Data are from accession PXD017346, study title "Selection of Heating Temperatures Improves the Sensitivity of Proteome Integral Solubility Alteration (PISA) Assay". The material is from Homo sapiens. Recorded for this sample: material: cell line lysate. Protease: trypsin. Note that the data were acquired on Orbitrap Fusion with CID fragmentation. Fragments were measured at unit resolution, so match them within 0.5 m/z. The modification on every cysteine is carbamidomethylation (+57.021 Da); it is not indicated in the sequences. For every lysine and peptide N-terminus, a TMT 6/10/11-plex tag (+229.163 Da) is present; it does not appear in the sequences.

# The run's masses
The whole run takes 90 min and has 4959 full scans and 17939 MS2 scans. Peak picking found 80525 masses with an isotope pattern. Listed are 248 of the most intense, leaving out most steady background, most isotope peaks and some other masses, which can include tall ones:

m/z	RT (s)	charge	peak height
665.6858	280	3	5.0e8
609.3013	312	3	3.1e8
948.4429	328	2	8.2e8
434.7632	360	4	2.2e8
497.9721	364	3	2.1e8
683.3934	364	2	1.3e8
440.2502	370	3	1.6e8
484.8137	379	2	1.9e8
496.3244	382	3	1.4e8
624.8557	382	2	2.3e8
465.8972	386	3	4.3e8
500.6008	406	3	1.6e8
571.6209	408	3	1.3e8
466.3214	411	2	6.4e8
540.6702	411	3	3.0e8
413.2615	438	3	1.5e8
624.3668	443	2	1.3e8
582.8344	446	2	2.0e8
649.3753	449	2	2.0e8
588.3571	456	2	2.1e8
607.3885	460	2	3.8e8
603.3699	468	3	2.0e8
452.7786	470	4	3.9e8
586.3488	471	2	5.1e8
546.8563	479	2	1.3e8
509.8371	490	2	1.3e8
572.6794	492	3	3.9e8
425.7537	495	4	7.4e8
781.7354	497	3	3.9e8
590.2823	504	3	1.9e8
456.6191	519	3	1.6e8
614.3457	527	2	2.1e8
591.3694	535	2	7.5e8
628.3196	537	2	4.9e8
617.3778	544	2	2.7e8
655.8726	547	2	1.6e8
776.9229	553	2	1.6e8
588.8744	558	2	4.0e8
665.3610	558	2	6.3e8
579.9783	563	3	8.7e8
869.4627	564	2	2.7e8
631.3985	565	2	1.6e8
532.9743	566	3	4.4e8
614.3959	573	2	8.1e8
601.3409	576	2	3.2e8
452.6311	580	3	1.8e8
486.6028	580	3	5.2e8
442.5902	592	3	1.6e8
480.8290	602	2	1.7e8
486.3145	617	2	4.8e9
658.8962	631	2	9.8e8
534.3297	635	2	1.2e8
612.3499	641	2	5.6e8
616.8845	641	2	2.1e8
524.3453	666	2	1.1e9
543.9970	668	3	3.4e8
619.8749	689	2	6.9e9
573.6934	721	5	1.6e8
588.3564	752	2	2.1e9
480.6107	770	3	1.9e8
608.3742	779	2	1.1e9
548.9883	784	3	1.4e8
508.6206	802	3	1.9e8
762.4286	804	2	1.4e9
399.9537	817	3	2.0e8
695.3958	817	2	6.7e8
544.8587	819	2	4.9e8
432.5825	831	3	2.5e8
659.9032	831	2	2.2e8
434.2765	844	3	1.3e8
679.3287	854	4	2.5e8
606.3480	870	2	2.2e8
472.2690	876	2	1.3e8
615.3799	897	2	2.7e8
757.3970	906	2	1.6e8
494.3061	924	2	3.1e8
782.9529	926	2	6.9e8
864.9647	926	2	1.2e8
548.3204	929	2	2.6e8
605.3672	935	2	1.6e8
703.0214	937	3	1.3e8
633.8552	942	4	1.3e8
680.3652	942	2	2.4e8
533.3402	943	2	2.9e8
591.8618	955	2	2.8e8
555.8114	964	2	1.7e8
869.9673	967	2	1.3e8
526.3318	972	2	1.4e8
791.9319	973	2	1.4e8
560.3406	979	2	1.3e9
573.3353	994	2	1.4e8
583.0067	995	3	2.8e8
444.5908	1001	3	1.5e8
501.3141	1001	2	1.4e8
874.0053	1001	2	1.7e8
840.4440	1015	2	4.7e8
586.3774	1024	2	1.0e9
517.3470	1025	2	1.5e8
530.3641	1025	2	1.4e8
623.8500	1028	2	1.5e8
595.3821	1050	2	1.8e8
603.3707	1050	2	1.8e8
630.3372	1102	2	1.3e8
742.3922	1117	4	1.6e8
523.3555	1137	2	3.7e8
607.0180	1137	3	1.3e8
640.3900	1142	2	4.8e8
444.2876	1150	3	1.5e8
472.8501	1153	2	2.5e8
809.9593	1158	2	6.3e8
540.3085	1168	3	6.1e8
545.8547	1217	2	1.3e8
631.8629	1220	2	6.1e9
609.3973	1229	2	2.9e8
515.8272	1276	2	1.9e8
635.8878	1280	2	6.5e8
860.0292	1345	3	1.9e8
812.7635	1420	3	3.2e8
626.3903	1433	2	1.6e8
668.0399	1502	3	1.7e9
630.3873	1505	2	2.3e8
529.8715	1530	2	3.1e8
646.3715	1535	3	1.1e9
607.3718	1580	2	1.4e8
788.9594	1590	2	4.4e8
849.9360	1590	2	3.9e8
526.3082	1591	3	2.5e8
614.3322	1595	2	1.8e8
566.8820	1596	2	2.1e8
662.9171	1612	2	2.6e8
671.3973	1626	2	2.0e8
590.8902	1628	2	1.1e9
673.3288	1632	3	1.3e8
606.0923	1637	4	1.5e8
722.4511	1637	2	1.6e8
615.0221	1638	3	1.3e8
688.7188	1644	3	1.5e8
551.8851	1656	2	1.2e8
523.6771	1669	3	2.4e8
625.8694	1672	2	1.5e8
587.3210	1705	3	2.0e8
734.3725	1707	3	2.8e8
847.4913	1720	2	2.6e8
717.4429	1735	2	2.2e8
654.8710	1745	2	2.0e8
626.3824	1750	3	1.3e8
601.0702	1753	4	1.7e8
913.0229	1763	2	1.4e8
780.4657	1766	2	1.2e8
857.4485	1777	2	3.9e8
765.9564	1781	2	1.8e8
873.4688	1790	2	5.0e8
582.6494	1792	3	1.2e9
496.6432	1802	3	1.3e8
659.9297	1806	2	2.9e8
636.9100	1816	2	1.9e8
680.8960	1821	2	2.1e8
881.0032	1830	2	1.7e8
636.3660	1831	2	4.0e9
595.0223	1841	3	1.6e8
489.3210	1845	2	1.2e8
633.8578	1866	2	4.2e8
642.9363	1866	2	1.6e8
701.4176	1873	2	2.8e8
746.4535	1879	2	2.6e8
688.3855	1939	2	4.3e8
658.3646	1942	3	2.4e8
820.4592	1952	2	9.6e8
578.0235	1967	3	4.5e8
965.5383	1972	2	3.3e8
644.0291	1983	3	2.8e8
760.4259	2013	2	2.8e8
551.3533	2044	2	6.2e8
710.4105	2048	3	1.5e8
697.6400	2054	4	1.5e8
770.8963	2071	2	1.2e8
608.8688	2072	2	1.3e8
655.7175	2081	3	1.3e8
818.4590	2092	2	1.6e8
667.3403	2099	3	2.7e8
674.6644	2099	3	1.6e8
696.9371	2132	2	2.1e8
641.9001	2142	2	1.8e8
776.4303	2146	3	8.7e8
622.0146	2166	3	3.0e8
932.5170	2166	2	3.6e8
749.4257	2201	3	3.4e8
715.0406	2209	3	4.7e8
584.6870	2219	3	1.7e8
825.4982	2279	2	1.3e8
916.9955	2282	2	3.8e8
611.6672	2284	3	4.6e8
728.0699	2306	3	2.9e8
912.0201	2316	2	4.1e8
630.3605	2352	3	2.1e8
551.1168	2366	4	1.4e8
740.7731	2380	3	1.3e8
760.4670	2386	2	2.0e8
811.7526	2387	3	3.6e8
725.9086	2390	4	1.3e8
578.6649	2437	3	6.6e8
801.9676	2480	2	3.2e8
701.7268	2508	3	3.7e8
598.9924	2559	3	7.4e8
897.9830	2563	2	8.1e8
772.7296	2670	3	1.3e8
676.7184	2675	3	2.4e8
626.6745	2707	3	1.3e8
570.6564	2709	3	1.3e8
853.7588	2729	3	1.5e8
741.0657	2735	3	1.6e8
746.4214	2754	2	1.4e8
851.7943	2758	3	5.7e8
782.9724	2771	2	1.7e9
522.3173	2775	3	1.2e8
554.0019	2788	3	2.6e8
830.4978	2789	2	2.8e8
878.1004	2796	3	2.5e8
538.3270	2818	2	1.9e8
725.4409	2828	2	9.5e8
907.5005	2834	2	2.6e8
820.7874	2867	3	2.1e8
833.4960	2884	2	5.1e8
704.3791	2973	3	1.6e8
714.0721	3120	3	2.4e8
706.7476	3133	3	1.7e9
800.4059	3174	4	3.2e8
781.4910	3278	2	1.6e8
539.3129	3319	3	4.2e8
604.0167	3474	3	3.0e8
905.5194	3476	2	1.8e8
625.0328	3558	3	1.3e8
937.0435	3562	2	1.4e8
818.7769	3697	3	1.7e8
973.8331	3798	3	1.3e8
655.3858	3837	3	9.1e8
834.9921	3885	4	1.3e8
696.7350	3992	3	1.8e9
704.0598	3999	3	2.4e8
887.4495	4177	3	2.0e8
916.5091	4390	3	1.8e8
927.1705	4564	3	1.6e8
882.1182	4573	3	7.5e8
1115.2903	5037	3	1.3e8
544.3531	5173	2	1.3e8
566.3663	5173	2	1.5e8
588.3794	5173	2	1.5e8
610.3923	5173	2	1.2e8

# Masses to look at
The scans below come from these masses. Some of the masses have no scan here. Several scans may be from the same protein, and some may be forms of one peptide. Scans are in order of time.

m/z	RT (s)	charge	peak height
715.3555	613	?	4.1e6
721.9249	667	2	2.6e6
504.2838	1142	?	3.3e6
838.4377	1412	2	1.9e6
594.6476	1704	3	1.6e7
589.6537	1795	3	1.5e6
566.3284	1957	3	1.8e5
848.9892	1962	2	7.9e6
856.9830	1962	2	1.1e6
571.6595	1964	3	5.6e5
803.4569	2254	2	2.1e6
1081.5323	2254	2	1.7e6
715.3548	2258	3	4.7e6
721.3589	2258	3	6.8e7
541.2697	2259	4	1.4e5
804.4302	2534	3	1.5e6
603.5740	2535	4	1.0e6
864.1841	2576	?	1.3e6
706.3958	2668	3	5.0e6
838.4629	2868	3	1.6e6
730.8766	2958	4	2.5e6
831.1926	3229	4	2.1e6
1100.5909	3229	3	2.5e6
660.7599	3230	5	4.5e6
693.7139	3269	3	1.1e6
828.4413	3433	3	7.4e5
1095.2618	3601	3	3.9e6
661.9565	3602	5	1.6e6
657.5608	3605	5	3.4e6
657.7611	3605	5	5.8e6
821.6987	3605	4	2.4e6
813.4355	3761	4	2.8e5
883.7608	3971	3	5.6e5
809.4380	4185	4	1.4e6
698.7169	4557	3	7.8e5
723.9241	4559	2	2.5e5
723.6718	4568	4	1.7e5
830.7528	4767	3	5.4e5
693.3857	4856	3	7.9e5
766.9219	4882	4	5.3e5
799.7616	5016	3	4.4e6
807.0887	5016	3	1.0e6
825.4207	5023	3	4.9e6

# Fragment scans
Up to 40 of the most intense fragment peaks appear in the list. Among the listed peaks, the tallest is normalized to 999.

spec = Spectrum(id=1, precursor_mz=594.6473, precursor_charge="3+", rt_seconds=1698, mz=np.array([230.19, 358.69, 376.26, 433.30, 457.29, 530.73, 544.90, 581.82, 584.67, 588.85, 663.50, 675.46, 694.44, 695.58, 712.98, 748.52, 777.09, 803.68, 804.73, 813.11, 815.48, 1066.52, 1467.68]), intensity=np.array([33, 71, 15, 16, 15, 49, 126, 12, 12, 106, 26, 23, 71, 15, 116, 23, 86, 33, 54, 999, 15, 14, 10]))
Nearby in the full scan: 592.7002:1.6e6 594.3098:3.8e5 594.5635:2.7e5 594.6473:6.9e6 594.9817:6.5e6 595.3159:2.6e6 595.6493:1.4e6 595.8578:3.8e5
Putative peptide: GAVYSMVEFNGK and a sodium ion in place of a proton (+21.982 Da), position not fixed by the fragments
Probability: 90%
Fragment matches: y1 = 376.26 | y2 = 433.30 | y4 = 694.44 | y9^2+ = 663.50 | y10^2+ = 712.98 | y11^2+ = 748.52 | b3 = 457.29 | b8^2+ = 544.90 | b10^2+ = 675.46 | prec-18^3+ = 588.85 | y4 isotope = 695.58

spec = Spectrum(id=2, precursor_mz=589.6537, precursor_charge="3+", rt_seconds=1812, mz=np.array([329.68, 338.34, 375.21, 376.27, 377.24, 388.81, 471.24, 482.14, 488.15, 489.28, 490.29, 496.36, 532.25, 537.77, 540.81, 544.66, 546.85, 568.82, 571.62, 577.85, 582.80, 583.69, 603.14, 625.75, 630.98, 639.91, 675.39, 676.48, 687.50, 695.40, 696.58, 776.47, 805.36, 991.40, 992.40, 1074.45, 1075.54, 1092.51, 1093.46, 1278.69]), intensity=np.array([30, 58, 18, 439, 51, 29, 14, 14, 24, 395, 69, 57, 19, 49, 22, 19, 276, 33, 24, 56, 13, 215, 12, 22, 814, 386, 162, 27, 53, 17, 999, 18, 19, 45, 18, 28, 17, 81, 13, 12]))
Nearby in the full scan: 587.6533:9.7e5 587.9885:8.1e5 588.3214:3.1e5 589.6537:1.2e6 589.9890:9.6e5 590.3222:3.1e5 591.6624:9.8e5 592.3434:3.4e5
Putative peptide: SSQTGDWTWLK
Probability: 99%
Fragment matches: y1 = 376.27 | y2 = 489.28 | y3 = 675.39 | y3^2+ = 338.34 | y4 = 776.47 | y4^2+ = 388.81 | b3 = 532.25 | b6 = 805.36 | b7 = 991.40 | b7^2+ = 496.36 | b8 = 1092.51 | b8^2+ = 546.85 | b9^2+ = 639.91 | b10^2+ = 696.58 | b8-18 = 1074.45 | b8-18^2+ = 537.77 | b9-18^2+ = 630.98 | b10-18^2+ = 687.50 | prec-18^3+ = 583.69 | y1 isotope = 377.24 | y2 isotope = 490.29 | y3 isotope = 676.48 | b7 isotope = 992.40 | b8-18 isotope = 1075.54 | b8 isotope = 1093.46

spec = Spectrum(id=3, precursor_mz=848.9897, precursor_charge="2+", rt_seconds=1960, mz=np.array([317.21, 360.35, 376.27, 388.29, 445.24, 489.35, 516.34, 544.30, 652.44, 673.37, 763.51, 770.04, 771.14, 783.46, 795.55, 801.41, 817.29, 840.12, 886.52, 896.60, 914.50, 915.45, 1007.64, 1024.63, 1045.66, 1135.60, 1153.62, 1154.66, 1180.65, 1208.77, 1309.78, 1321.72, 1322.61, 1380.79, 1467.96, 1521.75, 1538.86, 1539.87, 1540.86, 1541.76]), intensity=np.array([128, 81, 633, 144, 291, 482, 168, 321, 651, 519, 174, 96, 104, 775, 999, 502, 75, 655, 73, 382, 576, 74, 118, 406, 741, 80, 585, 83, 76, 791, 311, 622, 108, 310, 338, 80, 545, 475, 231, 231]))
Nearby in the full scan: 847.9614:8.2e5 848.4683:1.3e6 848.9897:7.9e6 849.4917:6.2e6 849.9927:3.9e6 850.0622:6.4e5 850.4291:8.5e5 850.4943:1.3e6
Putative peptide: SAGVEQLMYIK
Probability: 99%
Fragment matches: y1 = 376.27 | y2 = 489.35 | y3 = 652.44 | y4 = 783.46 | y5 = 896.60 | y6 = 1024.63 | y7 = 1153.62 | y9 = 1309.78 | y10 = 1380.79 | b1 = 317.21 | b2 = 388.29 | b3 = 445.24 | b4 = 544.30 | b5 = 673.37 | b6 = 801.41 | b7 = 914.50 | b8 = 1045.66 | b10 = 1321.72 | y6-17 = 1007.64 | y7-18 = 1135.60 | a2 = 360.35 | a4 = 516.34 | a7 = 886.52 | a9 = 1180.65 | prec-18^2+ = 840.12 | b7 isotope = 915.45 | y7 isotope = 1154.66 | b10 isotope = 1322.61

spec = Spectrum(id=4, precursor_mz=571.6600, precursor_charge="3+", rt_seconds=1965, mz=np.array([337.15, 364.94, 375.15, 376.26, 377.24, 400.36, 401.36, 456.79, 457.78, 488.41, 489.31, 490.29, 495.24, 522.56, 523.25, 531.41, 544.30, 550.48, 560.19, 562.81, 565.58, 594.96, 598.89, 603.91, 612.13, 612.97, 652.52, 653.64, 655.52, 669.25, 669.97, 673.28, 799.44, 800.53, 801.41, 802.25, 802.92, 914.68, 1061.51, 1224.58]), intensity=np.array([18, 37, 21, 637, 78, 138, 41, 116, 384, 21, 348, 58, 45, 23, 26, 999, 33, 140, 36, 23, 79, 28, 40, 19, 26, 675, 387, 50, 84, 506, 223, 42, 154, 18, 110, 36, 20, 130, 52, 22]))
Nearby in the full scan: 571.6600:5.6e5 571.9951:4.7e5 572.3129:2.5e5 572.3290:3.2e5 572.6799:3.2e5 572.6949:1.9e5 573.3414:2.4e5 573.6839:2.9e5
Against scan 3, this peptide measures about 15.99 Da heavier. The peaks in common include that scan's b4, b5, b6, b7, y1, y2 and y3. Moved by the same mass: scan 3's b8 to 1061.51, y4 to 799.44.
Putative peptide: SAGVEQLM(ox)YIK
Probability: 99%
Fragment matches: y1 = 376.26 | y2 = 489.31 | y3 = 652.52 | y4 = 799.44 | y4^2+ = 400.36 | y5^2+ = 456.79 | b4 = 544.30 | b5 = 673.28 | b6 = 801.41 | b7 = 914.68 | b7^2+ = 457.78 | b8 = 1061.51 | b8^2+ = 531.41 | b9 = 1224.58 | b9^2+ = 612.97 | b10^2+ = 669.25 | y1 isotope = 377.24 | y2 isotope = 490.29 | y3 isotope = 653.64 | y4 isotope = 800.53 | b6 isotope = 802.25

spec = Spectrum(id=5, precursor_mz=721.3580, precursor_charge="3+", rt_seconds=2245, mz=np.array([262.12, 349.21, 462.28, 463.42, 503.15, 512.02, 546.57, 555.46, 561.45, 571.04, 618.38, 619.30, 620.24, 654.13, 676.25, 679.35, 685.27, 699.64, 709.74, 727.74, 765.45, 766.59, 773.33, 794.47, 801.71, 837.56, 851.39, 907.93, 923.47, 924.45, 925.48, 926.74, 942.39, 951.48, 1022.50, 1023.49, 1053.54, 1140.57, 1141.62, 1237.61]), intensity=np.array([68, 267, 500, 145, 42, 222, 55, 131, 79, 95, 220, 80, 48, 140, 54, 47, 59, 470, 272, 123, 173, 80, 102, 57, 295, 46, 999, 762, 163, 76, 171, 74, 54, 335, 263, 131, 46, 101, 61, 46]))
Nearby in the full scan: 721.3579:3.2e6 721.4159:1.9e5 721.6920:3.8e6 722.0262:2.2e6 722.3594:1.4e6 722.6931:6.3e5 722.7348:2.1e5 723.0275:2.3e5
Putative peptide: ICYQEVSQCFGVLSSR
Probability: 99%
Fragment matches: y2 = 262.12 | y3 = 349.21 | y4 = 462.28 | y5 = 561.45 | y6 = 618.38 | y7 = 765.45 | y8 = 925.48 | y9 = 1053.54 | y10 = 1140.57 | y10^2+ = 571.04 | b4 = 794.47 | b5 = 923.47 | b6 = 1022.50 | b6^2+ = 512.02 | b7^2+ = 555.46 | b8 = 1237.61 | b9^2+ = 699.64 | b10^2+ = 773.33 | b11^2+ = 801.71 | b12^2+ = 851.39 | b13^2+ = 907.93 | y7 isotope = 766.59 | b5 isotope = 924.45 | b6 isotope = 1023.49 | y10 isotope = 1141.62

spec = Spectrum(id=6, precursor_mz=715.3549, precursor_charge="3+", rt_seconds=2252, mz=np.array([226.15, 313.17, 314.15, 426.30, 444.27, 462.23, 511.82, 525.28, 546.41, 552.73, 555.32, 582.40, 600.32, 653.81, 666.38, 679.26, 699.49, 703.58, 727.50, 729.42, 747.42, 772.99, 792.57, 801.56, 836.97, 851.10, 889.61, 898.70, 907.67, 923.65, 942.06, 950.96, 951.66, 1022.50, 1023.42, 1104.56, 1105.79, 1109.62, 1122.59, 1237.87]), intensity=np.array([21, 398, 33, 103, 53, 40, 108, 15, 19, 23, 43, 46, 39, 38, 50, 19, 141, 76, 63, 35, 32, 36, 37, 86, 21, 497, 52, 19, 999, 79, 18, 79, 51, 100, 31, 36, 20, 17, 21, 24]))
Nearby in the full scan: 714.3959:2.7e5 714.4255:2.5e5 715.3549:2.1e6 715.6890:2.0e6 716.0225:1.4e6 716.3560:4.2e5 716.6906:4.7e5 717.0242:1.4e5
Relative to scan 5, this peptide measures about 18.01 Da lighter. Shared peaks include scan 5's b6, b6^2+, b9^2+, b10^2+, b11^2+, b12^2+ and b13^2+. Moved by the same mass: that scan's y4 to 444.27, y6 to 600.32, y7 to 747.42, y10 to 1122.59.
Putative peptide: ICYQEVSQCFGVLSS(-h2o)R
Probability: 60%
Lower-ranked matches: ICYQEVSQCFGVLS(-h2o)SR [25%]
The site of the modification is ambiguous.
Fragment matches (best match): y4 = 444.27 | y6 = 600.32 | y7 = 747.42 | y10 = 1122.59 | b3 = 666.38 | b6 = 1022.50 | b6^2+ = 511.82 | b7 = 1109.62 | b9^2+ = 699.49 | b10^2+ = 772.99 | b11^2+ = 801.56 | b12^2+ = 851.10 | b13^2+ = 907.67 | b14^2+ = 950.96 | y2-18 = 226.15 | y3-18 = 313.17 | y4-18 = 426.30 | y6-18 = 582.40 | y7-18 = 729.42 | y10-18 = 1104.56 | b11-18^2+ = 792.57 | b6 isotope = 1023.42

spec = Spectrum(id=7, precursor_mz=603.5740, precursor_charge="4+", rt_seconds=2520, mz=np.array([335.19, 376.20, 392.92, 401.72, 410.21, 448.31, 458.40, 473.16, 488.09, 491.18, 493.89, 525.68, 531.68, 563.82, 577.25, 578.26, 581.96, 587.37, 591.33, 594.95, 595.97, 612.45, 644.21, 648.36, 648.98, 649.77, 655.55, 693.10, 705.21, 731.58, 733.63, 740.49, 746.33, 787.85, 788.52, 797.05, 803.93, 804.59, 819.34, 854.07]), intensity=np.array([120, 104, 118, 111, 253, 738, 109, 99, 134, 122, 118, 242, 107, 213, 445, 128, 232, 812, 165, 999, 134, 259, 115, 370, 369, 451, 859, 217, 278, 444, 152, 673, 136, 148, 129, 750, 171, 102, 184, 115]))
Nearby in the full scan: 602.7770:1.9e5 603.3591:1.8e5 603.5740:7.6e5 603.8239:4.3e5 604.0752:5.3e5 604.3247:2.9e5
Putative peptide: LMAALLHTNTPSINQELCR
Probability: 90%
Fragment matches: y2 = 335.19 | y3 = 448.31 | y4 = 577.25 | y5 = 705.21 | y6 = 819.34 | y6^2+ = 410.21 | b10^2+ = 648.36 | b12^2+ = 740.49 | b13^2+ = 797.05 | b14^2+ = 854.07 | b12-18^2+ = 731.58 | y4 isotope = 578.26

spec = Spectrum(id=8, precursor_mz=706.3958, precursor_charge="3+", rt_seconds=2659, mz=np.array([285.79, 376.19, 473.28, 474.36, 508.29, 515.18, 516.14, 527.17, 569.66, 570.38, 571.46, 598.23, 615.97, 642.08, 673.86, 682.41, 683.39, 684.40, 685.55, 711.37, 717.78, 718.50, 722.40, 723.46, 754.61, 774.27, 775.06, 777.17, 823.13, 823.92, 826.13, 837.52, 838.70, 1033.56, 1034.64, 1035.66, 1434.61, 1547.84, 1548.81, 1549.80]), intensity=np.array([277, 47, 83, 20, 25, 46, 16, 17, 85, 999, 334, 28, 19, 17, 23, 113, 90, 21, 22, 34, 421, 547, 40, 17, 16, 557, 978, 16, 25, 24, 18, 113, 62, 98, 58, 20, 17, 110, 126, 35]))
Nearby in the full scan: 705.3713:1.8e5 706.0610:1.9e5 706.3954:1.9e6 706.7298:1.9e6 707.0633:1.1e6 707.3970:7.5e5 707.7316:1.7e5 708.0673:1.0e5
Putative peptide: FMTLDPVSQDALPPK
Probability: 99%
Fragment matches: y1 = 376.19 | y2 = 473.28 | y3 = 570.38 | y3^2+ = 285.79 | b2 = 508.29 | b4 = 722.40 | b5 = 837.52 | b7 = 1033.56 | b10^2+ = 682.41 | b11^2+ = 717.78 | b12 = 1547.84 | b12^2+ = 774.27 | b13^2+ = 823.13 | y2 isotope = 474.36 | y3 isotope = 571.46 | b4 isotope = 723.46 | b5 isotope = 838.70 | b7 isotope = 1034.64 | b12 isotope = 1548.81

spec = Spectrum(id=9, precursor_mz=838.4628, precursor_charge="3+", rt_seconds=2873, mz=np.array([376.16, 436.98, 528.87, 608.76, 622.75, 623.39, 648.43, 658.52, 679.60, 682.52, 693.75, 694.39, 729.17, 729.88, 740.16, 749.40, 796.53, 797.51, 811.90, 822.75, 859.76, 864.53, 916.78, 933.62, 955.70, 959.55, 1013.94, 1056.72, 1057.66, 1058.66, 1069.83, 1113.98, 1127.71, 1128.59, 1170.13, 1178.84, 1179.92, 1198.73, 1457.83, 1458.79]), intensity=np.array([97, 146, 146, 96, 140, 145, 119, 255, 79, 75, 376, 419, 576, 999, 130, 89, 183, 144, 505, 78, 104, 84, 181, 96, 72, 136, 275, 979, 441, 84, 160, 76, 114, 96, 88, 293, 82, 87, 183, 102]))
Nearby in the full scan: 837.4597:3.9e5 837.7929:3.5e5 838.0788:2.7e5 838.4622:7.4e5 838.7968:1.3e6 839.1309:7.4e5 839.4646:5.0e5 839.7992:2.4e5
Putative peptide: EELRDCLVAAAPYGGPIALLR
Probability: 99%
Fragment matches: y6 = 682.52 | y8 = 796.53 | y9 = 959.55 | y10 = 1056.72 | y10^2+ = 528.87 | y11 = 1127.71 | y12 = 1198.73 | y19^2+ = 1013.94 | b5^2+ = 436.98 | b8^2+ = 622.75 | b9^2+ = 658.52 | b10^2+ = 693.75 | b11 = 1457.83 | b11^2+ = 729.88 | b13^2+ = 859.76 | b15^2+ = 916.78 | b19^2+ = 1113.98 | b20^2+ = 1170.13 | y10 isotope = 1057.66 | b11 isotope = 1458.79

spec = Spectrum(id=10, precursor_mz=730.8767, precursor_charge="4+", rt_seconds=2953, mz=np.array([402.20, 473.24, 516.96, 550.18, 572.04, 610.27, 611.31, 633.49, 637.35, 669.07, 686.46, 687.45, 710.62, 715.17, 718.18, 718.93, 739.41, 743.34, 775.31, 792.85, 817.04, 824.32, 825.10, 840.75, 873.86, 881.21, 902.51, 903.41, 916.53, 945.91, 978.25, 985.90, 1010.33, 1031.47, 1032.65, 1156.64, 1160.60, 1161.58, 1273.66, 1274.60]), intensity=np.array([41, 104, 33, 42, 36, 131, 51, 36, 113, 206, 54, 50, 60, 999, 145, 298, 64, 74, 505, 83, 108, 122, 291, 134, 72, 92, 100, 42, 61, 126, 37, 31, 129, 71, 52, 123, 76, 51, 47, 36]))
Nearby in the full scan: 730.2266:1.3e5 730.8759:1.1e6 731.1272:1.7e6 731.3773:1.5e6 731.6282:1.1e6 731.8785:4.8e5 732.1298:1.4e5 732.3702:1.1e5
Putative peptide: RDGFVM(ox)GEGAAVLVLEEYEHAVQR
Probability: 99%
Fragment matches: y3 = 402.20 | y4 = 473.24 | y5 = 610.27 | y6 = 739.41 | y7 = 902.51 | y8 = 1031.47 | y9 = 1160.60 | y10 = 1273.66 | y10^2+ = 637.35 | y12^2+ = 743.34 | y13^2+ = 792.85 | b10^2+ = 633.49 | b11^2+ = 669.07 | b12^2+ = 718.18 | b13^2+ = 775.31 | b14^2+ = 824.32 | b15^2+ = 881.21 | b16^2+ = 945.91 | b17^2+ = 1010.33 | b20^3+ = 817.04 | b21^3+ = 840.75 | y5 isotope = 611.31 | y7 isotope = 903.41 | y8 isotope = 1032.65 | y9 isotope = 1161.58 | y10 isotope = 1274.60

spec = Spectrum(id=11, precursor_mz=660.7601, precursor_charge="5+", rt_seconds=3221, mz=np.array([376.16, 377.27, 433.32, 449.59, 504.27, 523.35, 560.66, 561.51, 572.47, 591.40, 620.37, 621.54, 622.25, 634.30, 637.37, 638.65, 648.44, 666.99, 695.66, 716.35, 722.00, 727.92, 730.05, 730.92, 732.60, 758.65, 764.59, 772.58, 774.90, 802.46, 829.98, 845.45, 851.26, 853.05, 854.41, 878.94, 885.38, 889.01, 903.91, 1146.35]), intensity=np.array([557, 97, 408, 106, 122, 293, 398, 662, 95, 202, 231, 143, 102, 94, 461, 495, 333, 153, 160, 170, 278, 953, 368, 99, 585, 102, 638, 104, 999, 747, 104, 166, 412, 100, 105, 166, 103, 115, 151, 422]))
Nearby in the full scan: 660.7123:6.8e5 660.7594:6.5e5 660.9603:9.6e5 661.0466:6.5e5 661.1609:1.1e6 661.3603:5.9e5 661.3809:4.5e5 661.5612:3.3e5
Putative peptide: TFIGPGGNM(ox)PGYLRPETAQGIFLNFK
Probability: 90%
Fragment matches: y1 = 376.16 | y2 = 523.35 | y3 = 637.37 | y23^3+ = 903.91 | b3 = 591.40 | b4 = 648.44 | b6 = 802.46 | b14^2+ = 854.41 | y3-17 or a4 = 620.37 | y1 isotope = 377.27

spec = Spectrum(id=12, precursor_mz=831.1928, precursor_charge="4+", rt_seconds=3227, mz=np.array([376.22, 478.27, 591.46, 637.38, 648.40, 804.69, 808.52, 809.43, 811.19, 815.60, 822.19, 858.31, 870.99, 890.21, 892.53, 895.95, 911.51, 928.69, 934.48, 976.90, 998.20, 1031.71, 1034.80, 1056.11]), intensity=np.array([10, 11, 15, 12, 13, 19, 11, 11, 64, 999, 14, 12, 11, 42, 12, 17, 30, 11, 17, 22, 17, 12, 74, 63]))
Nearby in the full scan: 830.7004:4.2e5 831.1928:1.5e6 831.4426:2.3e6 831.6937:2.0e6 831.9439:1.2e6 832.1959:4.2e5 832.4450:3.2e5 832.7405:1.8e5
Putative peptide: TFIGPGGNM(ox)PGYLRPETAQGIFLNFK with a sodium ion in place of a proton (+21.982 Da) (unlocalised)
Probability: 35%
Fragment matches: y23^3+ = 911.51

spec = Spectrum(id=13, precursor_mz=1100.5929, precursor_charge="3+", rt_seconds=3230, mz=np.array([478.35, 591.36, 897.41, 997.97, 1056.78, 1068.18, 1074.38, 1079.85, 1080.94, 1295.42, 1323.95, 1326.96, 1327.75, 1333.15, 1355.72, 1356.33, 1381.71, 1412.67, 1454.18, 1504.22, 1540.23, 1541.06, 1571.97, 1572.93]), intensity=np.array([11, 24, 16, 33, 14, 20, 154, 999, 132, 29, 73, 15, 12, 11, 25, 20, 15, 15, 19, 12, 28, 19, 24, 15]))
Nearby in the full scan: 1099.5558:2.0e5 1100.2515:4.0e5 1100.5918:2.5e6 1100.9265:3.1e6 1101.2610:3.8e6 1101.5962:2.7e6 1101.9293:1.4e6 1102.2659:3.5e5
Putative peptide: TFIGPGGNM(ox)PGYLRPETAQGIFLNFK
Probability: 60%
Fragment matches: b2 = 478.35 | b3 = 591.36

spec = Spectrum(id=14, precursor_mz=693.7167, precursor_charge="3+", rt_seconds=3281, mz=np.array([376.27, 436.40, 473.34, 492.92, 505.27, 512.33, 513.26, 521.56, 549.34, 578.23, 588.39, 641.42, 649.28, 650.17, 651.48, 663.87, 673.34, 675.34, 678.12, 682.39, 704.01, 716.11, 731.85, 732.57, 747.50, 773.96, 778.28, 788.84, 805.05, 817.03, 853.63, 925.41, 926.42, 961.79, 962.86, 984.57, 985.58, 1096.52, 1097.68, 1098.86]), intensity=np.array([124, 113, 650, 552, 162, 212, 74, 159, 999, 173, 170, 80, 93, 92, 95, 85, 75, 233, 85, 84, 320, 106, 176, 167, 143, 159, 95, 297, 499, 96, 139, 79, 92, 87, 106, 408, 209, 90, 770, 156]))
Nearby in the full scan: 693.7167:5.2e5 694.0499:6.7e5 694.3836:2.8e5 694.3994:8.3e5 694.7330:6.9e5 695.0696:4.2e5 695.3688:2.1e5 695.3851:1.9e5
Putative peptide: RPLQFLGLFENSLCR
Probability: 98%
Fragment matches: y5 = 649.28 | y6 = 778.28 | y7 = 925.41 | b5^2+ = 436.40 | b6 = 984.57 | b6^2+ = 492.92 | b7^2+ = 521.56 | b9^2+ = 651.48 | b10^2+ = 716.11 | b7-18^2+ = 512.33 | b8^2+ or b3-18 = 578.23 | b6 isotope = 985.58

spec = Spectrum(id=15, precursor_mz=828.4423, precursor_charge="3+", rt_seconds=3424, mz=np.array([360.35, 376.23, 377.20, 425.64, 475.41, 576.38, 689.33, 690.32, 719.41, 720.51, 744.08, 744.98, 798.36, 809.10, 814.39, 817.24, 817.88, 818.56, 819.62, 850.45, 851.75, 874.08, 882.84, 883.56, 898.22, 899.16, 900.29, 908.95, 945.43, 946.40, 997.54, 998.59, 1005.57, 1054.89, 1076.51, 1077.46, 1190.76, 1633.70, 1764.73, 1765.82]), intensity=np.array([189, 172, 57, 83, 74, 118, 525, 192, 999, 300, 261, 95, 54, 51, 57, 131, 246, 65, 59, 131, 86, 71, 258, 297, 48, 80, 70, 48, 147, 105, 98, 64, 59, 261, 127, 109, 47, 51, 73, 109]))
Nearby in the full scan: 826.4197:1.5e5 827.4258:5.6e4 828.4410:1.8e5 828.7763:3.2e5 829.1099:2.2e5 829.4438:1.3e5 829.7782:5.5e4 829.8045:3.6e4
Putative peptide: CSVLPLSQN(deam)QEFMPFVK
Probability: 65%
Lower-ranked matches: CSVLPLSQ(deam)NQEFMPFVK [15%]; CSVLPLSQNQ(deam)EFMPFVK [10%]
The site of the modification is ambiguous.
Fragment matches (best match): y1 = 376.23 | y2 = 475.41 | y4 = 719.41 | y4^2+ = 360.35 | y5 = 850.45 | y5^2+ = 425.64 | y6 = 997.54 | y13^2+ = 898.22 | b3 = 576.38 | b4 = 689.33 | b11^2+ = 744.08 | b12 = 1633.70 | b12^2+ = 817.88 | b13 = 1764.73 | b13^2+ = 882.84 | b16^2+ = 1054.89 | y14-18^2+ = 945.43 | b13-18^2+ = 874.08 | y1 isotope = 377.20 | b4 isotope = 690.32 | y4 isotope = 720.51 | y6 isotope = 998.59

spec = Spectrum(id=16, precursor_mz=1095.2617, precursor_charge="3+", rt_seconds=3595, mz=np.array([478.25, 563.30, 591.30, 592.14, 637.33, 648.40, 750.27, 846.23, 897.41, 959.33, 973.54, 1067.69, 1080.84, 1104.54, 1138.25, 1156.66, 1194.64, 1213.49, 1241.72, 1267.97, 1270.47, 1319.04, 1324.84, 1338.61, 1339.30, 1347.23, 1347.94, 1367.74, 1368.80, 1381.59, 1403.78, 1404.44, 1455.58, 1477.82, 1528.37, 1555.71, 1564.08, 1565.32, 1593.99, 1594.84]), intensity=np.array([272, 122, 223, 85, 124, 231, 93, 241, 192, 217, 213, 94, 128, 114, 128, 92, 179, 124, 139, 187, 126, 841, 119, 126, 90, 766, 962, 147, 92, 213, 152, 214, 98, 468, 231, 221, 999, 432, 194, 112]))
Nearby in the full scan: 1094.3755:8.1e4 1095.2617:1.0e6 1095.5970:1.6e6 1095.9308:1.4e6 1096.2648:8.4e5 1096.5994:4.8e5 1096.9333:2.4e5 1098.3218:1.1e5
Compared with scan 11, this peptide measures about 16.00 Da lighter. The peaks in common include scan 11's b3, b4 and y3. Moved by the same mass, divided by the ion's charge: that scan's b14^2+ to 846.23.
Putative peptide: TFIGPGGNMPGYLRPETAQGIFLNFK
Probability: 99%
Fragment matches: y3 = 637.33 | y5 = 897.41 | y7 = 1067.69 | y10 = 1367.74 | y12 = 1593.99 | y19^2+ = 1213.49 | y20^2+ = 1241.72 | y21^2+ = 1270.47 | y22^2+ = 1319.04 | y23^2+ = 1347.23 | y24^2+ = 1403.78 | b2 = 478.25 | b3 = 591.30 | b4 = 648.40 | b8 = 973.54 | b9 = 1104.54 | b14^2+ = 846.23 | b16^2+ = 959.33 | b22^2+ = 1267.97 | b24^2+ = 1381.59 | a3 = 563.30 | b3 isotope = 592.14 | y10 isotope = 1368.80 | y12 isotope = 1594.84

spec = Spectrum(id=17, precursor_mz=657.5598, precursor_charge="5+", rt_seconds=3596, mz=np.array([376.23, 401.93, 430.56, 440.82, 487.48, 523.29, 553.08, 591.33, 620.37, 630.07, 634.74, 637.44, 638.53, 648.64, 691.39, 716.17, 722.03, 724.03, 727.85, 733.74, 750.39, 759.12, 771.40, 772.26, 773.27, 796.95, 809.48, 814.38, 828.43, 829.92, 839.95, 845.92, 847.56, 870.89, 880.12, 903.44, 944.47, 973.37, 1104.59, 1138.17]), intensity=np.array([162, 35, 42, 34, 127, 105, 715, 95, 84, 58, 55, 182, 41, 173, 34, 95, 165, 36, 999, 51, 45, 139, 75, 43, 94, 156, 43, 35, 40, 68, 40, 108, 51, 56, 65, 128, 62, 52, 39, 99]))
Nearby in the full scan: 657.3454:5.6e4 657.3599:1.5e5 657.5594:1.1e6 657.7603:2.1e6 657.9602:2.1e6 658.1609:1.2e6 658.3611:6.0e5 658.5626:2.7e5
The same neutral mass as scan 16, in a different charge state and at about the same time. The peaks in common include that scan's b3, b8, b9, b14^2+ and y3.
Putative peptide: TFIGPGGNMPGYLRPETAQGIFLNFK
Probability: 90%
Fragment matches: y1 = 376.23 | y2 = 523.29 | y3 = 637.44 | y4 = 750.39 | y17^3+ = 727.85 | b3 = 591.33 | b8 = 973.37 | b8^2+ = 487.48 | b9 = 1104.59 | b9^2+ = 553.08 | b14^2+ = 845.92 | b13-18^2+ = 759.12 | y3-17 or a4 = 620.37 | y3 isotope = 638.53

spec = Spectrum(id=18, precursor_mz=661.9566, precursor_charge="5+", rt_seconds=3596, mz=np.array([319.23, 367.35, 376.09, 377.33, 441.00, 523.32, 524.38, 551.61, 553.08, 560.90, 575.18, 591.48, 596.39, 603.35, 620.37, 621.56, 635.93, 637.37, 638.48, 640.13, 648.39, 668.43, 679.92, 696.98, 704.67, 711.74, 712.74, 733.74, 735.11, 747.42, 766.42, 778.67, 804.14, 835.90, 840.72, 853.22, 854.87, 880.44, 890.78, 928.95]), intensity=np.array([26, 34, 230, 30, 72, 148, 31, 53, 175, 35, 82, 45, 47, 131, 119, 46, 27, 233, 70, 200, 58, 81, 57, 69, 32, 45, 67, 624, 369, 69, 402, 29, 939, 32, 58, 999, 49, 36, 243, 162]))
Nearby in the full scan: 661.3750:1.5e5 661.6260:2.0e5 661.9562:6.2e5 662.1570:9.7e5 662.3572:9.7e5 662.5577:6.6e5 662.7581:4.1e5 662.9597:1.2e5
Putative peptide: TFIGPGGNMPGYLRPETAQGIFLNFK with a sodium ion in place of a proton (+21.982 Da) (unlocalised)
Probability: 40%
Fragment matches: y2 = 523.32 | y3 = 637.37 | y3^2+ = 319.23 | y17^3+ = 735.11 | b4 = 648.39 | b9^2+ = 553.08 | y1 or y4^2+ = 376.09 | y3-17 or a4 = 620.37 | y2 isotope = 524.38 | y3 isotope = 638.48

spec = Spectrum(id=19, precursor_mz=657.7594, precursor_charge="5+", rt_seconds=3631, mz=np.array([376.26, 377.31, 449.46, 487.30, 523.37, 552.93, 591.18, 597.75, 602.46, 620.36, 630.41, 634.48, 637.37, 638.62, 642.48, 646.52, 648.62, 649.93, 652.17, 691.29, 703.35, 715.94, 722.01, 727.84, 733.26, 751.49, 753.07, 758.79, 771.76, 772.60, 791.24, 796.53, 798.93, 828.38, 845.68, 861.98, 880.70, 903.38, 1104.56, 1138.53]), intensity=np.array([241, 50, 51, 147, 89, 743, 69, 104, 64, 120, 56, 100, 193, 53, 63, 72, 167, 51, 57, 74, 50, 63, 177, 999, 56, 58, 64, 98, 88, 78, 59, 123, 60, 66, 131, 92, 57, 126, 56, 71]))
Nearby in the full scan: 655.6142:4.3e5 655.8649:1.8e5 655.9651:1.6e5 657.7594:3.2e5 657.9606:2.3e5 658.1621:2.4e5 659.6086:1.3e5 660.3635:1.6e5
Putative peptide: TFIGPGGNMPGYLRPETAQGIFLNFK picked at isotope +1
Probability: 80%
Lower-ranked matches: TFIGPGGNMPGYLRPETAQGIFLN(deam)FK [5%]
Fragment matches (best match): y1 = 376.26 | y2 = 523.37 | y3 = 637.37 | y5^2+ = 449.46 | y17^3+ = 727.84 | b8^2+ = 487.30 | b9 = 1104.56 | b9^2+ = 552.93 | b4-18 = 630.41 | b13-18^2+ = 758.79 | y3-17 or a4 = 620.36 | y1 isotope = 377.31

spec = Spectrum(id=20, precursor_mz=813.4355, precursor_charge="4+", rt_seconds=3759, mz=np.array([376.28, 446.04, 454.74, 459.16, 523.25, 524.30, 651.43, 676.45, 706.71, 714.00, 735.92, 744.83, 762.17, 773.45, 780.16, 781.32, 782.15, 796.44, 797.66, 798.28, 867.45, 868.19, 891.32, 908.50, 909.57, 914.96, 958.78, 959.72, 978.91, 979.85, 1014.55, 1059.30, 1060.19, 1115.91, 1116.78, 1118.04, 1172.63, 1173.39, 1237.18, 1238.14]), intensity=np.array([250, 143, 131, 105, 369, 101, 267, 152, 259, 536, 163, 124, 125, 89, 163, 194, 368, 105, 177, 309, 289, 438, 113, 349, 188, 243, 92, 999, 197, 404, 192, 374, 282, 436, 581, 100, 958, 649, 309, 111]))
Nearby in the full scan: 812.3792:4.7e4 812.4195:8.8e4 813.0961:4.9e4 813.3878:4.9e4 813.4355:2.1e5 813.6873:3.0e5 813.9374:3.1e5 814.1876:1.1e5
Putative peptide: VTQILQSPAFREDLECLIQEQM(ox)K
Probability: 90%
Fragment matches: y1 = 376.28 | y2 = 523.25 | y3 = 651.43 | y5 = 908.50 | y5^2+ = 454.74 | b11^2+ = 735.92 | b14^2+ = 914.96 | b15^2+ = 978.91 | b16^2+ = 1059.30 | b17^2+ = 1115.91 | b18^2+ = 1172.63 | y12^2+ or y5-17 = 891.32 | y2 isotope = 524.30 | y5 isotope = 909.57

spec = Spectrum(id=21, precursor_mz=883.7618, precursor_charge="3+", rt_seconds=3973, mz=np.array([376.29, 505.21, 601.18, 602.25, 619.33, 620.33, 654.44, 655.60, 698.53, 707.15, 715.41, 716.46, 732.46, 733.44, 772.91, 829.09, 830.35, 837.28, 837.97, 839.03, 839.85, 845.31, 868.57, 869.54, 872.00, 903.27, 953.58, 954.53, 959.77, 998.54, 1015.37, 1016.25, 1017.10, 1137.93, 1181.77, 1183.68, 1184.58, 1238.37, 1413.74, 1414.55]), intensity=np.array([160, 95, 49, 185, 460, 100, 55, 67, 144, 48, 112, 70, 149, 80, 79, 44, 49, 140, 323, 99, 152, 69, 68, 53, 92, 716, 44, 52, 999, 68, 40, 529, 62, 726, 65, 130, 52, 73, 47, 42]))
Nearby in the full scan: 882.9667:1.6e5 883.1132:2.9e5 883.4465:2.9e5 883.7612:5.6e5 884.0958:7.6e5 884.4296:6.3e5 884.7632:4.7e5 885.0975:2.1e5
Putative peptide: ICDECYITEMEMLLNEK
Probability: 99%
Fragment matches: y1 = 376.29 | y2 = 505.21 | y3 = 619.33 | y4 = 732.46 | y12^2+ = 872.00 | b7 = 1183.68 | b9 = 1413.74 | b10^2+ = 772.91 | b11^2+ = 837.28 | b12^2+ = 903.27 | b13^2+ = 959.77 | b14^2+ = 1016.25 | b16^2+ = 1137.93 | y3-17 = 602.25 | y4-17 = 715.41 | b9-18^2+ = 698.53 | y3 isotope = 620.33 | y4 isotope = 733.44 | b7 isotope = 1184.58 | b9 isotope = 1414.55

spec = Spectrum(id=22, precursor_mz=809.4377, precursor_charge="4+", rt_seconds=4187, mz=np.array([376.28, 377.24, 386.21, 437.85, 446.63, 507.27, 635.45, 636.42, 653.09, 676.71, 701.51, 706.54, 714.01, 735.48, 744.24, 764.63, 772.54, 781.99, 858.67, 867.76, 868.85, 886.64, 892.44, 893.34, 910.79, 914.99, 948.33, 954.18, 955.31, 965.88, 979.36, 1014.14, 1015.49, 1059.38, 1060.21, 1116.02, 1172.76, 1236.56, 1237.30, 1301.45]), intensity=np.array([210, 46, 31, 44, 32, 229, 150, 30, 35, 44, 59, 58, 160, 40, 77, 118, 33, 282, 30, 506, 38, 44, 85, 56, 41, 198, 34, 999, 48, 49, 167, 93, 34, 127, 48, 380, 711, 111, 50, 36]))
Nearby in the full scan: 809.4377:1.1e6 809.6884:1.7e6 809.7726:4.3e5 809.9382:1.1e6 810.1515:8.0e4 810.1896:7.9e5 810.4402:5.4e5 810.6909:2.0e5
Against scan 20, the neutral mass is about 15.99 Da lighter. Shared peaks include that scan's b14^2+, b15^2+, b16^2+, b17^2+ and y1. Shifted by that mass: scan 20's y2 to 507.27, y3 to 635.45, y5 to 892.44.
Putative peptide: VTQILQSPAFREDLECLIQEQMK
Probability: 99%
Fragment matches: y1 = 376.28 | y2 = 507.27 | y3 = 635.45 | y5 = 892.44 | y15^3+ = 714.01 | b14^2+ = 914.99 | b15^2+ = 979.36 | b16^2+ = 1059.38 | b17^2+ = 1116.02 | b19^2+ = 1236.56 | y1 isotope = 377.24 | y3 isotope = 636.42 | y5 isotope = 893.34

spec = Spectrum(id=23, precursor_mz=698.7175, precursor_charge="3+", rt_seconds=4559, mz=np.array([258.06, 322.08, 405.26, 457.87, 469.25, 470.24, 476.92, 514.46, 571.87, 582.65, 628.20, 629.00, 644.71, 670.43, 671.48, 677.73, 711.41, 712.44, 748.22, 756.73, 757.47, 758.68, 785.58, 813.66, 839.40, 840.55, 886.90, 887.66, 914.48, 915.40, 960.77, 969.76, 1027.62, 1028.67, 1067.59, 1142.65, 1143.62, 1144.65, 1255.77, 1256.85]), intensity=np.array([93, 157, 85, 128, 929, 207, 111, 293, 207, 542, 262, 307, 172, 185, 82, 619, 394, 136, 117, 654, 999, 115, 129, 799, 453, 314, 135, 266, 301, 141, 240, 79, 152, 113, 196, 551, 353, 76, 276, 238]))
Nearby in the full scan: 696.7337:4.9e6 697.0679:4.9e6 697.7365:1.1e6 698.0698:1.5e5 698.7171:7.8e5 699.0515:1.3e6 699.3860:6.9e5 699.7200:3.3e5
Putative peptide: TLLLDELDIQELFM(ox)R
Probability: 99%
Fragment matches: y2 = 322.08 | y3 = 469.25 | y5 = 711.41 | y6 = 839.40 | y7^2+ = 476.92 | y8 = 1067.59 | b4 = 670.43 | b5 = 785.58 | b6 = 914.48 | b6^2+ = 457.87 | b7 = 1027.62 | b7^2+ = 514.46 | b8 = 1142.65 | b8^2+ = 571.87 | b9 = 1255.77 | b9^2+ = 628.20 | b11^2+ = 756.73 | b12^2+ = 813.66 | b13^2+ = 886.90 | b14^2+ = 960.77 | b11-18^2+ = 748.22 | y3 isotope = 470.24 | b4 isotope = 671.48 | y5 isotope = 712.44 | y6 isotope = 840.55 | b6 isotope = 915.40 | b7 isotope = 1028.67 | b8 isotope = 1143.62 | b9 isotope = 1256.85

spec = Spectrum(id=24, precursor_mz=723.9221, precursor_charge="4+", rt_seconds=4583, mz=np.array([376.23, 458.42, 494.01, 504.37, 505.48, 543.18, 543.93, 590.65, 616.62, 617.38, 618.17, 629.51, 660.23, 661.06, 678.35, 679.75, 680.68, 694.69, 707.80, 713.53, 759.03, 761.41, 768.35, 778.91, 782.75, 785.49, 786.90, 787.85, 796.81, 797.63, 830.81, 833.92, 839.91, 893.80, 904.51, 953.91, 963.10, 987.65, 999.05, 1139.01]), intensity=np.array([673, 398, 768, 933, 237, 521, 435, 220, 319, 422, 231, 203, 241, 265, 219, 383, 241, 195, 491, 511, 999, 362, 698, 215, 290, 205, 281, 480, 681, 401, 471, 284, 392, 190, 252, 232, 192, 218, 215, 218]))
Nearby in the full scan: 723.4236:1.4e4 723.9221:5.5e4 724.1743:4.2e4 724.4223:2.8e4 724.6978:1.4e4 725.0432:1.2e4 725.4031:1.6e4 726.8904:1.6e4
Putative peptide: QYAPLLAVFSSQGQSELILLQK picked at isotope +1
Probability: 85%
Fragment matches: y1 = 376.23 | y2 = 504.37 | y3 = 617.38 | y12^2+ = 786.90 | y13^2+ = 830.81 | y15^2+ = 953.91 | b12^2+ = 768.35 | b13^2+ = 796.81 | b5-17 = 785.49 | b12-18^2+ = 759.03 | y2 isotope = 505.48

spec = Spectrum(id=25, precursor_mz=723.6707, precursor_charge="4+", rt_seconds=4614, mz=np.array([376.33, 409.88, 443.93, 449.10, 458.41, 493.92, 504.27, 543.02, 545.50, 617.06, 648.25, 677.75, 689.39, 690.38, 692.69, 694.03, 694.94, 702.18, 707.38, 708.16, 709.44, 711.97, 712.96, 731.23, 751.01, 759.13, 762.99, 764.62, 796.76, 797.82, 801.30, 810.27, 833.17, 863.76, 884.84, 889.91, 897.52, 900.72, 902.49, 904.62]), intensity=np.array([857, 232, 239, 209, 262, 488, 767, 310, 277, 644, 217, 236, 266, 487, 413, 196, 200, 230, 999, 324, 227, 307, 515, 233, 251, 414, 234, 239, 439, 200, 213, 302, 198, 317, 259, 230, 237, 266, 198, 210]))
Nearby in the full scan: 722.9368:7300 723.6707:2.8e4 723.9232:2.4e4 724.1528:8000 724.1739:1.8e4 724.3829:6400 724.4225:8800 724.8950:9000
Putative peptide: QYAPLLAVFSSQGQSELILLQK
Probability: 60%
Fragment matches: y1 = 376.33 | y2 = 504.27 | b4 = 689.39 | b13^2+ = 796.76 | b6-18 = 897.52 | b11-18^2+ = 694.94 | b12-18^2+ = 759.13

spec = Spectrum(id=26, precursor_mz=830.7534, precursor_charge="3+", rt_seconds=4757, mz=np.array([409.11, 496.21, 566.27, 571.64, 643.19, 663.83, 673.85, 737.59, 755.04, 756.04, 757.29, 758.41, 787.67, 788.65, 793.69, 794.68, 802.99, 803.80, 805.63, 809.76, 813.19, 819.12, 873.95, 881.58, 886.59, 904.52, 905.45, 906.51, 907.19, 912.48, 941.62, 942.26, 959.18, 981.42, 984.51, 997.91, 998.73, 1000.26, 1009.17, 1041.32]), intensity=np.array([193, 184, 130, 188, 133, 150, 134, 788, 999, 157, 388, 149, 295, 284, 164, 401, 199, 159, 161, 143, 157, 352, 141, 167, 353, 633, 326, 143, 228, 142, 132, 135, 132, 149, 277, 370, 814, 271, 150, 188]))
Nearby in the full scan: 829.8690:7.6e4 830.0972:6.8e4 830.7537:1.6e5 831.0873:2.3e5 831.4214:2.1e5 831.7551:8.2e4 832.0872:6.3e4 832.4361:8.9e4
Putative peptide: FLEGEVPLETFLENFSSM(ox)R
Probability: 90%
Fragment matches: y3 = 409.11 | y4 = 496.21 | y5 = 643.19 | y6 = 757.29 | y7 = 886.59 | b5 = 805.63 | b6 = 904.52 | b12^2+ = 802.99 | b15^2+ = 997.91 | y8-18 = 981.42 | b10-18^2+ = 663.83 | b11-18^2+ = 737.59 | y6 isotope = 758.41 | b6 isotope = 905.45

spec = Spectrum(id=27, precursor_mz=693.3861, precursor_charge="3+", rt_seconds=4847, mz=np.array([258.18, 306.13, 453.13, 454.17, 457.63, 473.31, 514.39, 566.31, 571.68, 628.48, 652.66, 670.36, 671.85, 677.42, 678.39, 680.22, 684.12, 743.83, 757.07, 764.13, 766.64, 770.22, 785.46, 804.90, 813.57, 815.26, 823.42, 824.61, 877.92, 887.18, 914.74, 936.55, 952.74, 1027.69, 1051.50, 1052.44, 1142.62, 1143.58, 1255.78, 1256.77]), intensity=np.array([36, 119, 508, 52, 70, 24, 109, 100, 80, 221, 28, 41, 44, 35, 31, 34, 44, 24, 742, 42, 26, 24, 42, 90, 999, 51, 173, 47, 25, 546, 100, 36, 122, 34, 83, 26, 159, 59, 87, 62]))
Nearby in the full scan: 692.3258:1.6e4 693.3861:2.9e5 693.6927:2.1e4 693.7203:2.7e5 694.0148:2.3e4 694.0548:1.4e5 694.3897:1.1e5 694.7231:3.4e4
Relative to scan 23, the neutral mass is about 15.99 Da lighter. Shared peaks include that scan's b7, b7^2+, b8, b9, b9^2+, b11^2+, b12^2+ and b13^2+. Shifted by that mass, divided by the ion's charge: that scan's b14^2+ to 952.74, y2 to 306.13, y3 to 453.13, y6 to 823.42, y8 to 1051.50.
Putative peptide: TLLLDELDIQELFMR
Probability: 99%
Fragment matches: y2 = 306.13 | y3 = 453.13 | y4 = 566.31 | y6 = 823.42 | y7 = 936.55 | y8 = 1051.50 | b4 = 670.36 | b5 = 785.46 | b7 = 1027.69 | b7^2+ = 514.39 | b8 = 1142.62 | b9 = 1255.78 | b9^2+ = 628.48 | b11^2+ = 757.07 | b12^2+ = 813.57 | b13^2+ = 887.18 | b14^2+ = 952.74 | y5-18 = 677.42 | b13-18^2+ = 877.92 | b12-18^2+ or b12-17^2+ = 804.90 | y3 isotope = 454.17 | y6 isotope = 824.61 | y8 isotope = 1052.44 | b8 isotope = 1143.58 | b9 isotope = 1256.77

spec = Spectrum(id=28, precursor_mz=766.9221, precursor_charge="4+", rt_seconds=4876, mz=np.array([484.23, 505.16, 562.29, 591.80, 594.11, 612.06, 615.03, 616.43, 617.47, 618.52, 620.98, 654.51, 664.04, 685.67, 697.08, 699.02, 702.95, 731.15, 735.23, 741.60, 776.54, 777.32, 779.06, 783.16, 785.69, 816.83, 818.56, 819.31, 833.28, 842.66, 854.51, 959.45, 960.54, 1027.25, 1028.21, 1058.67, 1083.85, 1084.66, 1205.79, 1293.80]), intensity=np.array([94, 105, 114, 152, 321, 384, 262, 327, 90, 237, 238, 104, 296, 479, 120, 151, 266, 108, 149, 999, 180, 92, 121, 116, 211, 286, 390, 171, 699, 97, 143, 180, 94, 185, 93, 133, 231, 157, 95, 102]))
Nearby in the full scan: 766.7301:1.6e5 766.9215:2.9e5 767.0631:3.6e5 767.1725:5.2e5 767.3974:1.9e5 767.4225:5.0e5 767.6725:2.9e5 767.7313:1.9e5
Putative peptide: VACLLERDPIPAAHSFVDLLLCVAR
Probability: 90%
Fragment matches: y4 = 505.16 | y5 = 618.52 | y8 = 959.45 | y9 = 1058.67 | y10 = 1205.79 | b8^2+ = 594.11 | b10^2+ = 699.02 | b12^2+ = 783.16 | b13^2+ = 818.56 | b17^3+ = 702.95 | b19^3+ = 779.06 | b20^3+ = 816.83 | b21^3+ = 854.51 | y8 isotope = 960.54

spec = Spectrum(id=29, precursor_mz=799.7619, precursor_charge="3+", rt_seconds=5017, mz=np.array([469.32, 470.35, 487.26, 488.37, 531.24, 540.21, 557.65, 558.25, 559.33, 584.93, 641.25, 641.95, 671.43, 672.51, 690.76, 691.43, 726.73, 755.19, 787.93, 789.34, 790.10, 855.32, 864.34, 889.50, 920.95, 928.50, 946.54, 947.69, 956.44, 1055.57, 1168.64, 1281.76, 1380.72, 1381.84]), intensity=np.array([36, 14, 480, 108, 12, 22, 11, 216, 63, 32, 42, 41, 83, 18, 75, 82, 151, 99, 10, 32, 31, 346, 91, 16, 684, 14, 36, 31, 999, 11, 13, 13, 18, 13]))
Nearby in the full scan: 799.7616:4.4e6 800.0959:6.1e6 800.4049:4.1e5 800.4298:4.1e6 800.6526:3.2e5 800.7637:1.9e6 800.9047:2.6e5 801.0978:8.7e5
Putative peptide: YADTLFDILVAGSMLAPGGTR
Probability: 90%
Fragment matches: y5 = 487.26 | y6 = 558.25 | y7 = 671.43 | y9 = 889.50 | y10 = 946.54 | b7 = 1055.57 | b8 = 1168.64 | b8^2+ = 584.93 | b9 = 1281.76 | b10 = 1380.72 | b10^2+ = 690.76 | b11^2+ = 726.73 | b12^2+ = 755.19 | b14^2+ = 864.34 | b15^2+ = 920.95 | b16^2+ = 956.44 | y5-18 = 469.32 | y6-18 = 540.21 | b13-18^2+ = 789.34 | b14-18^2+ = 855.32 | y5-18 isotope = 470.35 | y5 isotope = 488.37 | y7 isotope = 672.51 | b10 isotope = 1381.84

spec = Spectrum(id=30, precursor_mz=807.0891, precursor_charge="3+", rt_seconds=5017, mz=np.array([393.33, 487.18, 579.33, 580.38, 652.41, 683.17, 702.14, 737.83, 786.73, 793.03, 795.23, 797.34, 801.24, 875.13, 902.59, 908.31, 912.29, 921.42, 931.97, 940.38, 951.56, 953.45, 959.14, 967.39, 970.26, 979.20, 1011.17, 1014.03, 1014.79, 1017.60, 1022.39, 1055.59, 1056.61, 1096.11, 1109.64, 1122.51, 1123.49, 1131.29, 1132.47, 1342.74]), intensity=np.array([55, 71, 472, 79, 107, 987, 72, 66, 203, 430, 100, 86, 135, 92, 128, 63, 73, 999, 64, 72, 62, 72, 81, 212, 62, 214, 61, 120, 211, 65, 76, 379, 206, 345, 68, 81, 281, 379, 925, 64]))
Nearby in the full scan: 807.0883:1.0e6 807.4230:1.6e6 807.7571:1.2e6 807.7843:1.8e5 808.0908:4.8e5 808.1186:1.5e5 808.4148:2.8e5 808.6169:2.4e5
Putative peptide: YADTLFDILVAGSMLAPGGTR + a sodium ion in place of a proton (+21.982 Da) (site open)
Probability: 35%
Fragment matches: y5 = 487.18 | y11 = 1017.60 | y14 = 1342.74 | y18^2+ = 921.42 | y20^2+ = 1014.03 | b1 = 393.33 | b3 = 579.33 | b6 = 940.38 | b10^2+ = 702.14 | b14^2+ = 875.13 | b16^2+ = 967.39 | b20^2+ = 1123.49 | a4 or b9^2+ = 652.41 | prec-18^3+ = 801.24 | b3 isotope = 580.38

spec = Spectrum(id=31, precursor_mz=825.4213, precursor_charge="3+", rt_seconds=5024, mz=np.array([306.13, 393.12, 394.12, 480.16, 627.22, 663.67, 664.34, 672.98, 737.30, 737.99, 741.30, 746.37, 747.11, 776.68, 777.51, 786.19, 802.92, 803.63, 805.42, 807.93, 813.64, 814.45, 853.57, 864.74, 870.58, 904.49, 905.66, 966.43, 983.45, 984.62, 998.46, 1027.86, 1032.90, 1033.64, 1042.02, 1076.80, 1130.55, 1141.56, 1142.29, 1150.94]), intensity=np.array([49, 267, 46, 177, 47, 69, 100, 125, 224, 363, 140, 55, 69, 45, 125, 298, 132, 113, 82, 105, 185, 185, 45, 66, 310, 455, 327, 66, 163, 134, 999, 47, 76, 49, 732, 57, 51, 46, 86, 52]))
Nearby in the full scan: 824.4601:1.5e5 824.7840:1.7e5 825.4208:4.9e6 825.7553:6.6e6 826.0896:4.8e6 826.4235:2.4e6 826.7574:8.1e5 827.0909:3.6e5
Against scan 26, the neutral mass is about 16.00 Da lighter. Shared peaks include that scan's b5, b6 and b12^2+. Moved by the same mass: scan 26's y3 to 393.12, y4 to 480.16, y5 to 627.22, y6 to 741.30, y7 to 870.58.
Putative peptide: FLEGEVPLETFLENFSSMR
Probability: 99%
Fragment matches: y2 = 306.13 | y3 = 393.12 | y4 = 480.16 | y5 = 627.22 | y6 = 741.30 | y7 = 870.58 | y8 = 983.45 | y9 = 1130.55 | y12^2+ = 737.30 | y13^2+ = 786.19 | b5 = 805.42 | b6 = 904.49 | b10^2+ = 672.98 | b11^2+ = 746.37 | b12^2+ = 802.92 | b15^2+ = 998.46 | b16^2+ = 1042.02 | y8-17 = 966.43 | b18-18^2+ = 1141.56 | b10-18^2+ or b10-17^2+ = 664.34 | y3 isotope = 394.12 | b6 isotope = 905.66

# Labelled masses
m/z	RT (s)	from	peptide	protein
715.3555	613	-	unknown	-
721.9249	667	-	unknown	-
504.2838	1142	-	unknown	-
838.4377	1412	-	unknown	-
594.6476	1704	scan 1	GAVYSMVEFNGK, carrying a sodium ion in place of a proton (+21.982 Da) at an undetermined site	DDB1
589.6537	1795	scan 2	SSQTGDWTWLK	EDRF1
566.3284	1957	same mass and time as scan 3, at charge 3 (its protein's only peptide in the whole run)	SAGVEQLMYIK	FAM50A (rests on one peptide)
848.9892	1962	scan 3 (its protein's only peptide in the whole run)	SAGVEQLMYIK	FAM50A (rests on one peptide)
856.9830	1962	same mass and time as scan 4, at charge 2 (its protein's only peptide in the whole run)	SAGVEQLM(ox)YIK	FAM50A (rests on one peptide)
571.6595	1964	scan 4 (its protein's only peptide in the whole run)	SAGVEQLM(ox)YIK	FAM50A (rests on one peptide)
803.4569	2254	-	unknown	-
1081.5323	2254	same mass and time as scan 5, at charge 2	ICYQEVSQCFGVLSSR	DDB1
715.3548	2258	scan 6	ICYQEVSQCFGVLSS(-h2o)R (site uncertain)	DDB1
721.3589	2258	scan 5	ICYQEVSQCFGVLSSR	DDB1
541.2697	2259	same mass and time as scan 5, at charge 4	ICYQEVSQCFGVLSSR	DDB1
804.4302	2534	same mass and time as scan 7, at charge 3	LMAALLHTNTPSINQELCR	PPP6R2
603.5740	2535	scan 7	LMAALLHTNTPSINQELCR	PPP6R2
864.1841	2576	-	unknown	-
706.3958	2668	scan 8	FMTLDPVSQDALPPK	MED17
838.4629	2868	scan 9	EELRDCLVAAAPYGGPIALLR	VPS16
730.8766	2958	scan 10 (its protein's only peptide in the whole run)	RDGFVM(ox)GEGAAVLVLEEYEHAVQR	OXSM (rests on one peptide)
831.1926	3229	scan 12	TFIGPGGNM(ox)PGYLRPETAQGIFLNFK with a sodium ion in place of a proton (+21.982 Da) (unlocalised) (only a guess)	GARS1, if the peptide is right
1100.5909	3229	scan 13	TFIGPGGNM(ox)PGYLRPETAQGIFLNFK (uncertain)	GARS1, if the peptide is right
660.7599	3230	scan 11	TFIGPGGNM(ox)PGYLRPETAQGIFLNFK	GARS1
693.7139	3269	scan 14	RPLQFLGLFENSLCR	ZER1
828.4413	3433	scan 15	CSVLPLSQN(deam)QEFMPFVK (site uncertain)	GARS1
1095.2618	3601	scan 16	TFIGPGGNMPGYLRPETAQGIFLNFK	GARS1
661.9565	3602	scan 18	TFIGPGGNMPGYLRPETAQGIFLNFK with a sodium ion in place of a proton (+21.982 Da) (unlocalised) (only a guess)	GARS1, if the peptide is right
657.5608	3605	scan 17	TFIGPGGNMPGYLRPETAQGIFLNFK	GARS1
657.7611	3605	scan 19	TFIGPGGNMPGYLRPETAQGIFLNFK picked at isotope +1 (modification uncertain)	GARS1
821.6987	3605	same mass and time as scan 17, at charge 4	TFIGPGGNMPGYLRPETAQGIFLNFK	GARS1
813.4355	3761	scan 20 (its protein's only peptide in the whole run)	VTQILQSPAFREDLECLIQEQM(ox)K	ADD3 (rests on one peptide)
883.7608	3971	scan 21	ICDECYITEMEMLLNEK	GARS1
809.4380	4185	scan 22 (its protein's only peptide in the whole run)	VTQILQSPAFREDLECLIQEQMK	ADD3 (rests on one peptide)
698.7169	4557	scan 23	TLLLDELDIQELFM(ox)R	EDRF1
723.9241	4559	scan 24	QYAPLLAVFSSQGQSELILLQK picked at isotope +1	BZW2
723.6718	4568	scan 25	QYAPLLAVFSSQGQSELILLQK (uncertain)	BZW2, if the peptide is right
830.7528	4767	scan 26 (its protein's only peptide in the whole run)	FLEGEVPLETFLENFSSM(ox)R	VPS37C (rests on one peptide)
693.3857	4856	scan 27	TLLLDELDIQELFMR	EDRF1
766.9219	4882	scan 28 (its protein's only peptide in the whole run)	VACLLERDPIPAAHSFVDLLLCVAR	BRAT1 (rests on one peptide)
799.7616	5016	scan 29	YADTLFDILVAGSMLAPGGTR	BZW2
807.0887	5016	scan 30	YADTLFDILVAGSMLAPGGTR, carrying a sodium ion in place of a proton (+21.982 Da) at an undetermined site (only a guess)	BZW2, if the peptide is right
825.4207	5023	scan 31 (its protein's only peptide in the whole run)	FLEGEVPLETFLENFSSMR	VPS37C (rests on one peptide)

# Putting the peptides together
- Scans 1, 5 and 6: 2 peptides of DNA damage-binding protein 1 (DDB1, Q16531). These scans cover residues 724-739 and 868-879 of its 1140 residues.
- Scans 2, 23 and 27: 2 peptides of Erythroid differentiation-related factor 1 (EDRF1, Q3B7T1). These scans cover residues 153-178 of its 1238 residues.
- Scans 11, 15, 16, 17, 19 and 21: 3 peptides of Glycine--tRNA ligase (GARS1, P41250). These scans cover residues 284-309, 521-537 and 616-632 of its 739 residues. Scans 12, 13 and 18 may belong here too.
- Scans 24 and 29: 2 peptides of eIF5-mimic protein 1 (BZW2, Q9Y6E2). These scans cover residues 64-84 and 324-345 of its 419 residues. Scans 25 and 30 may belong here too.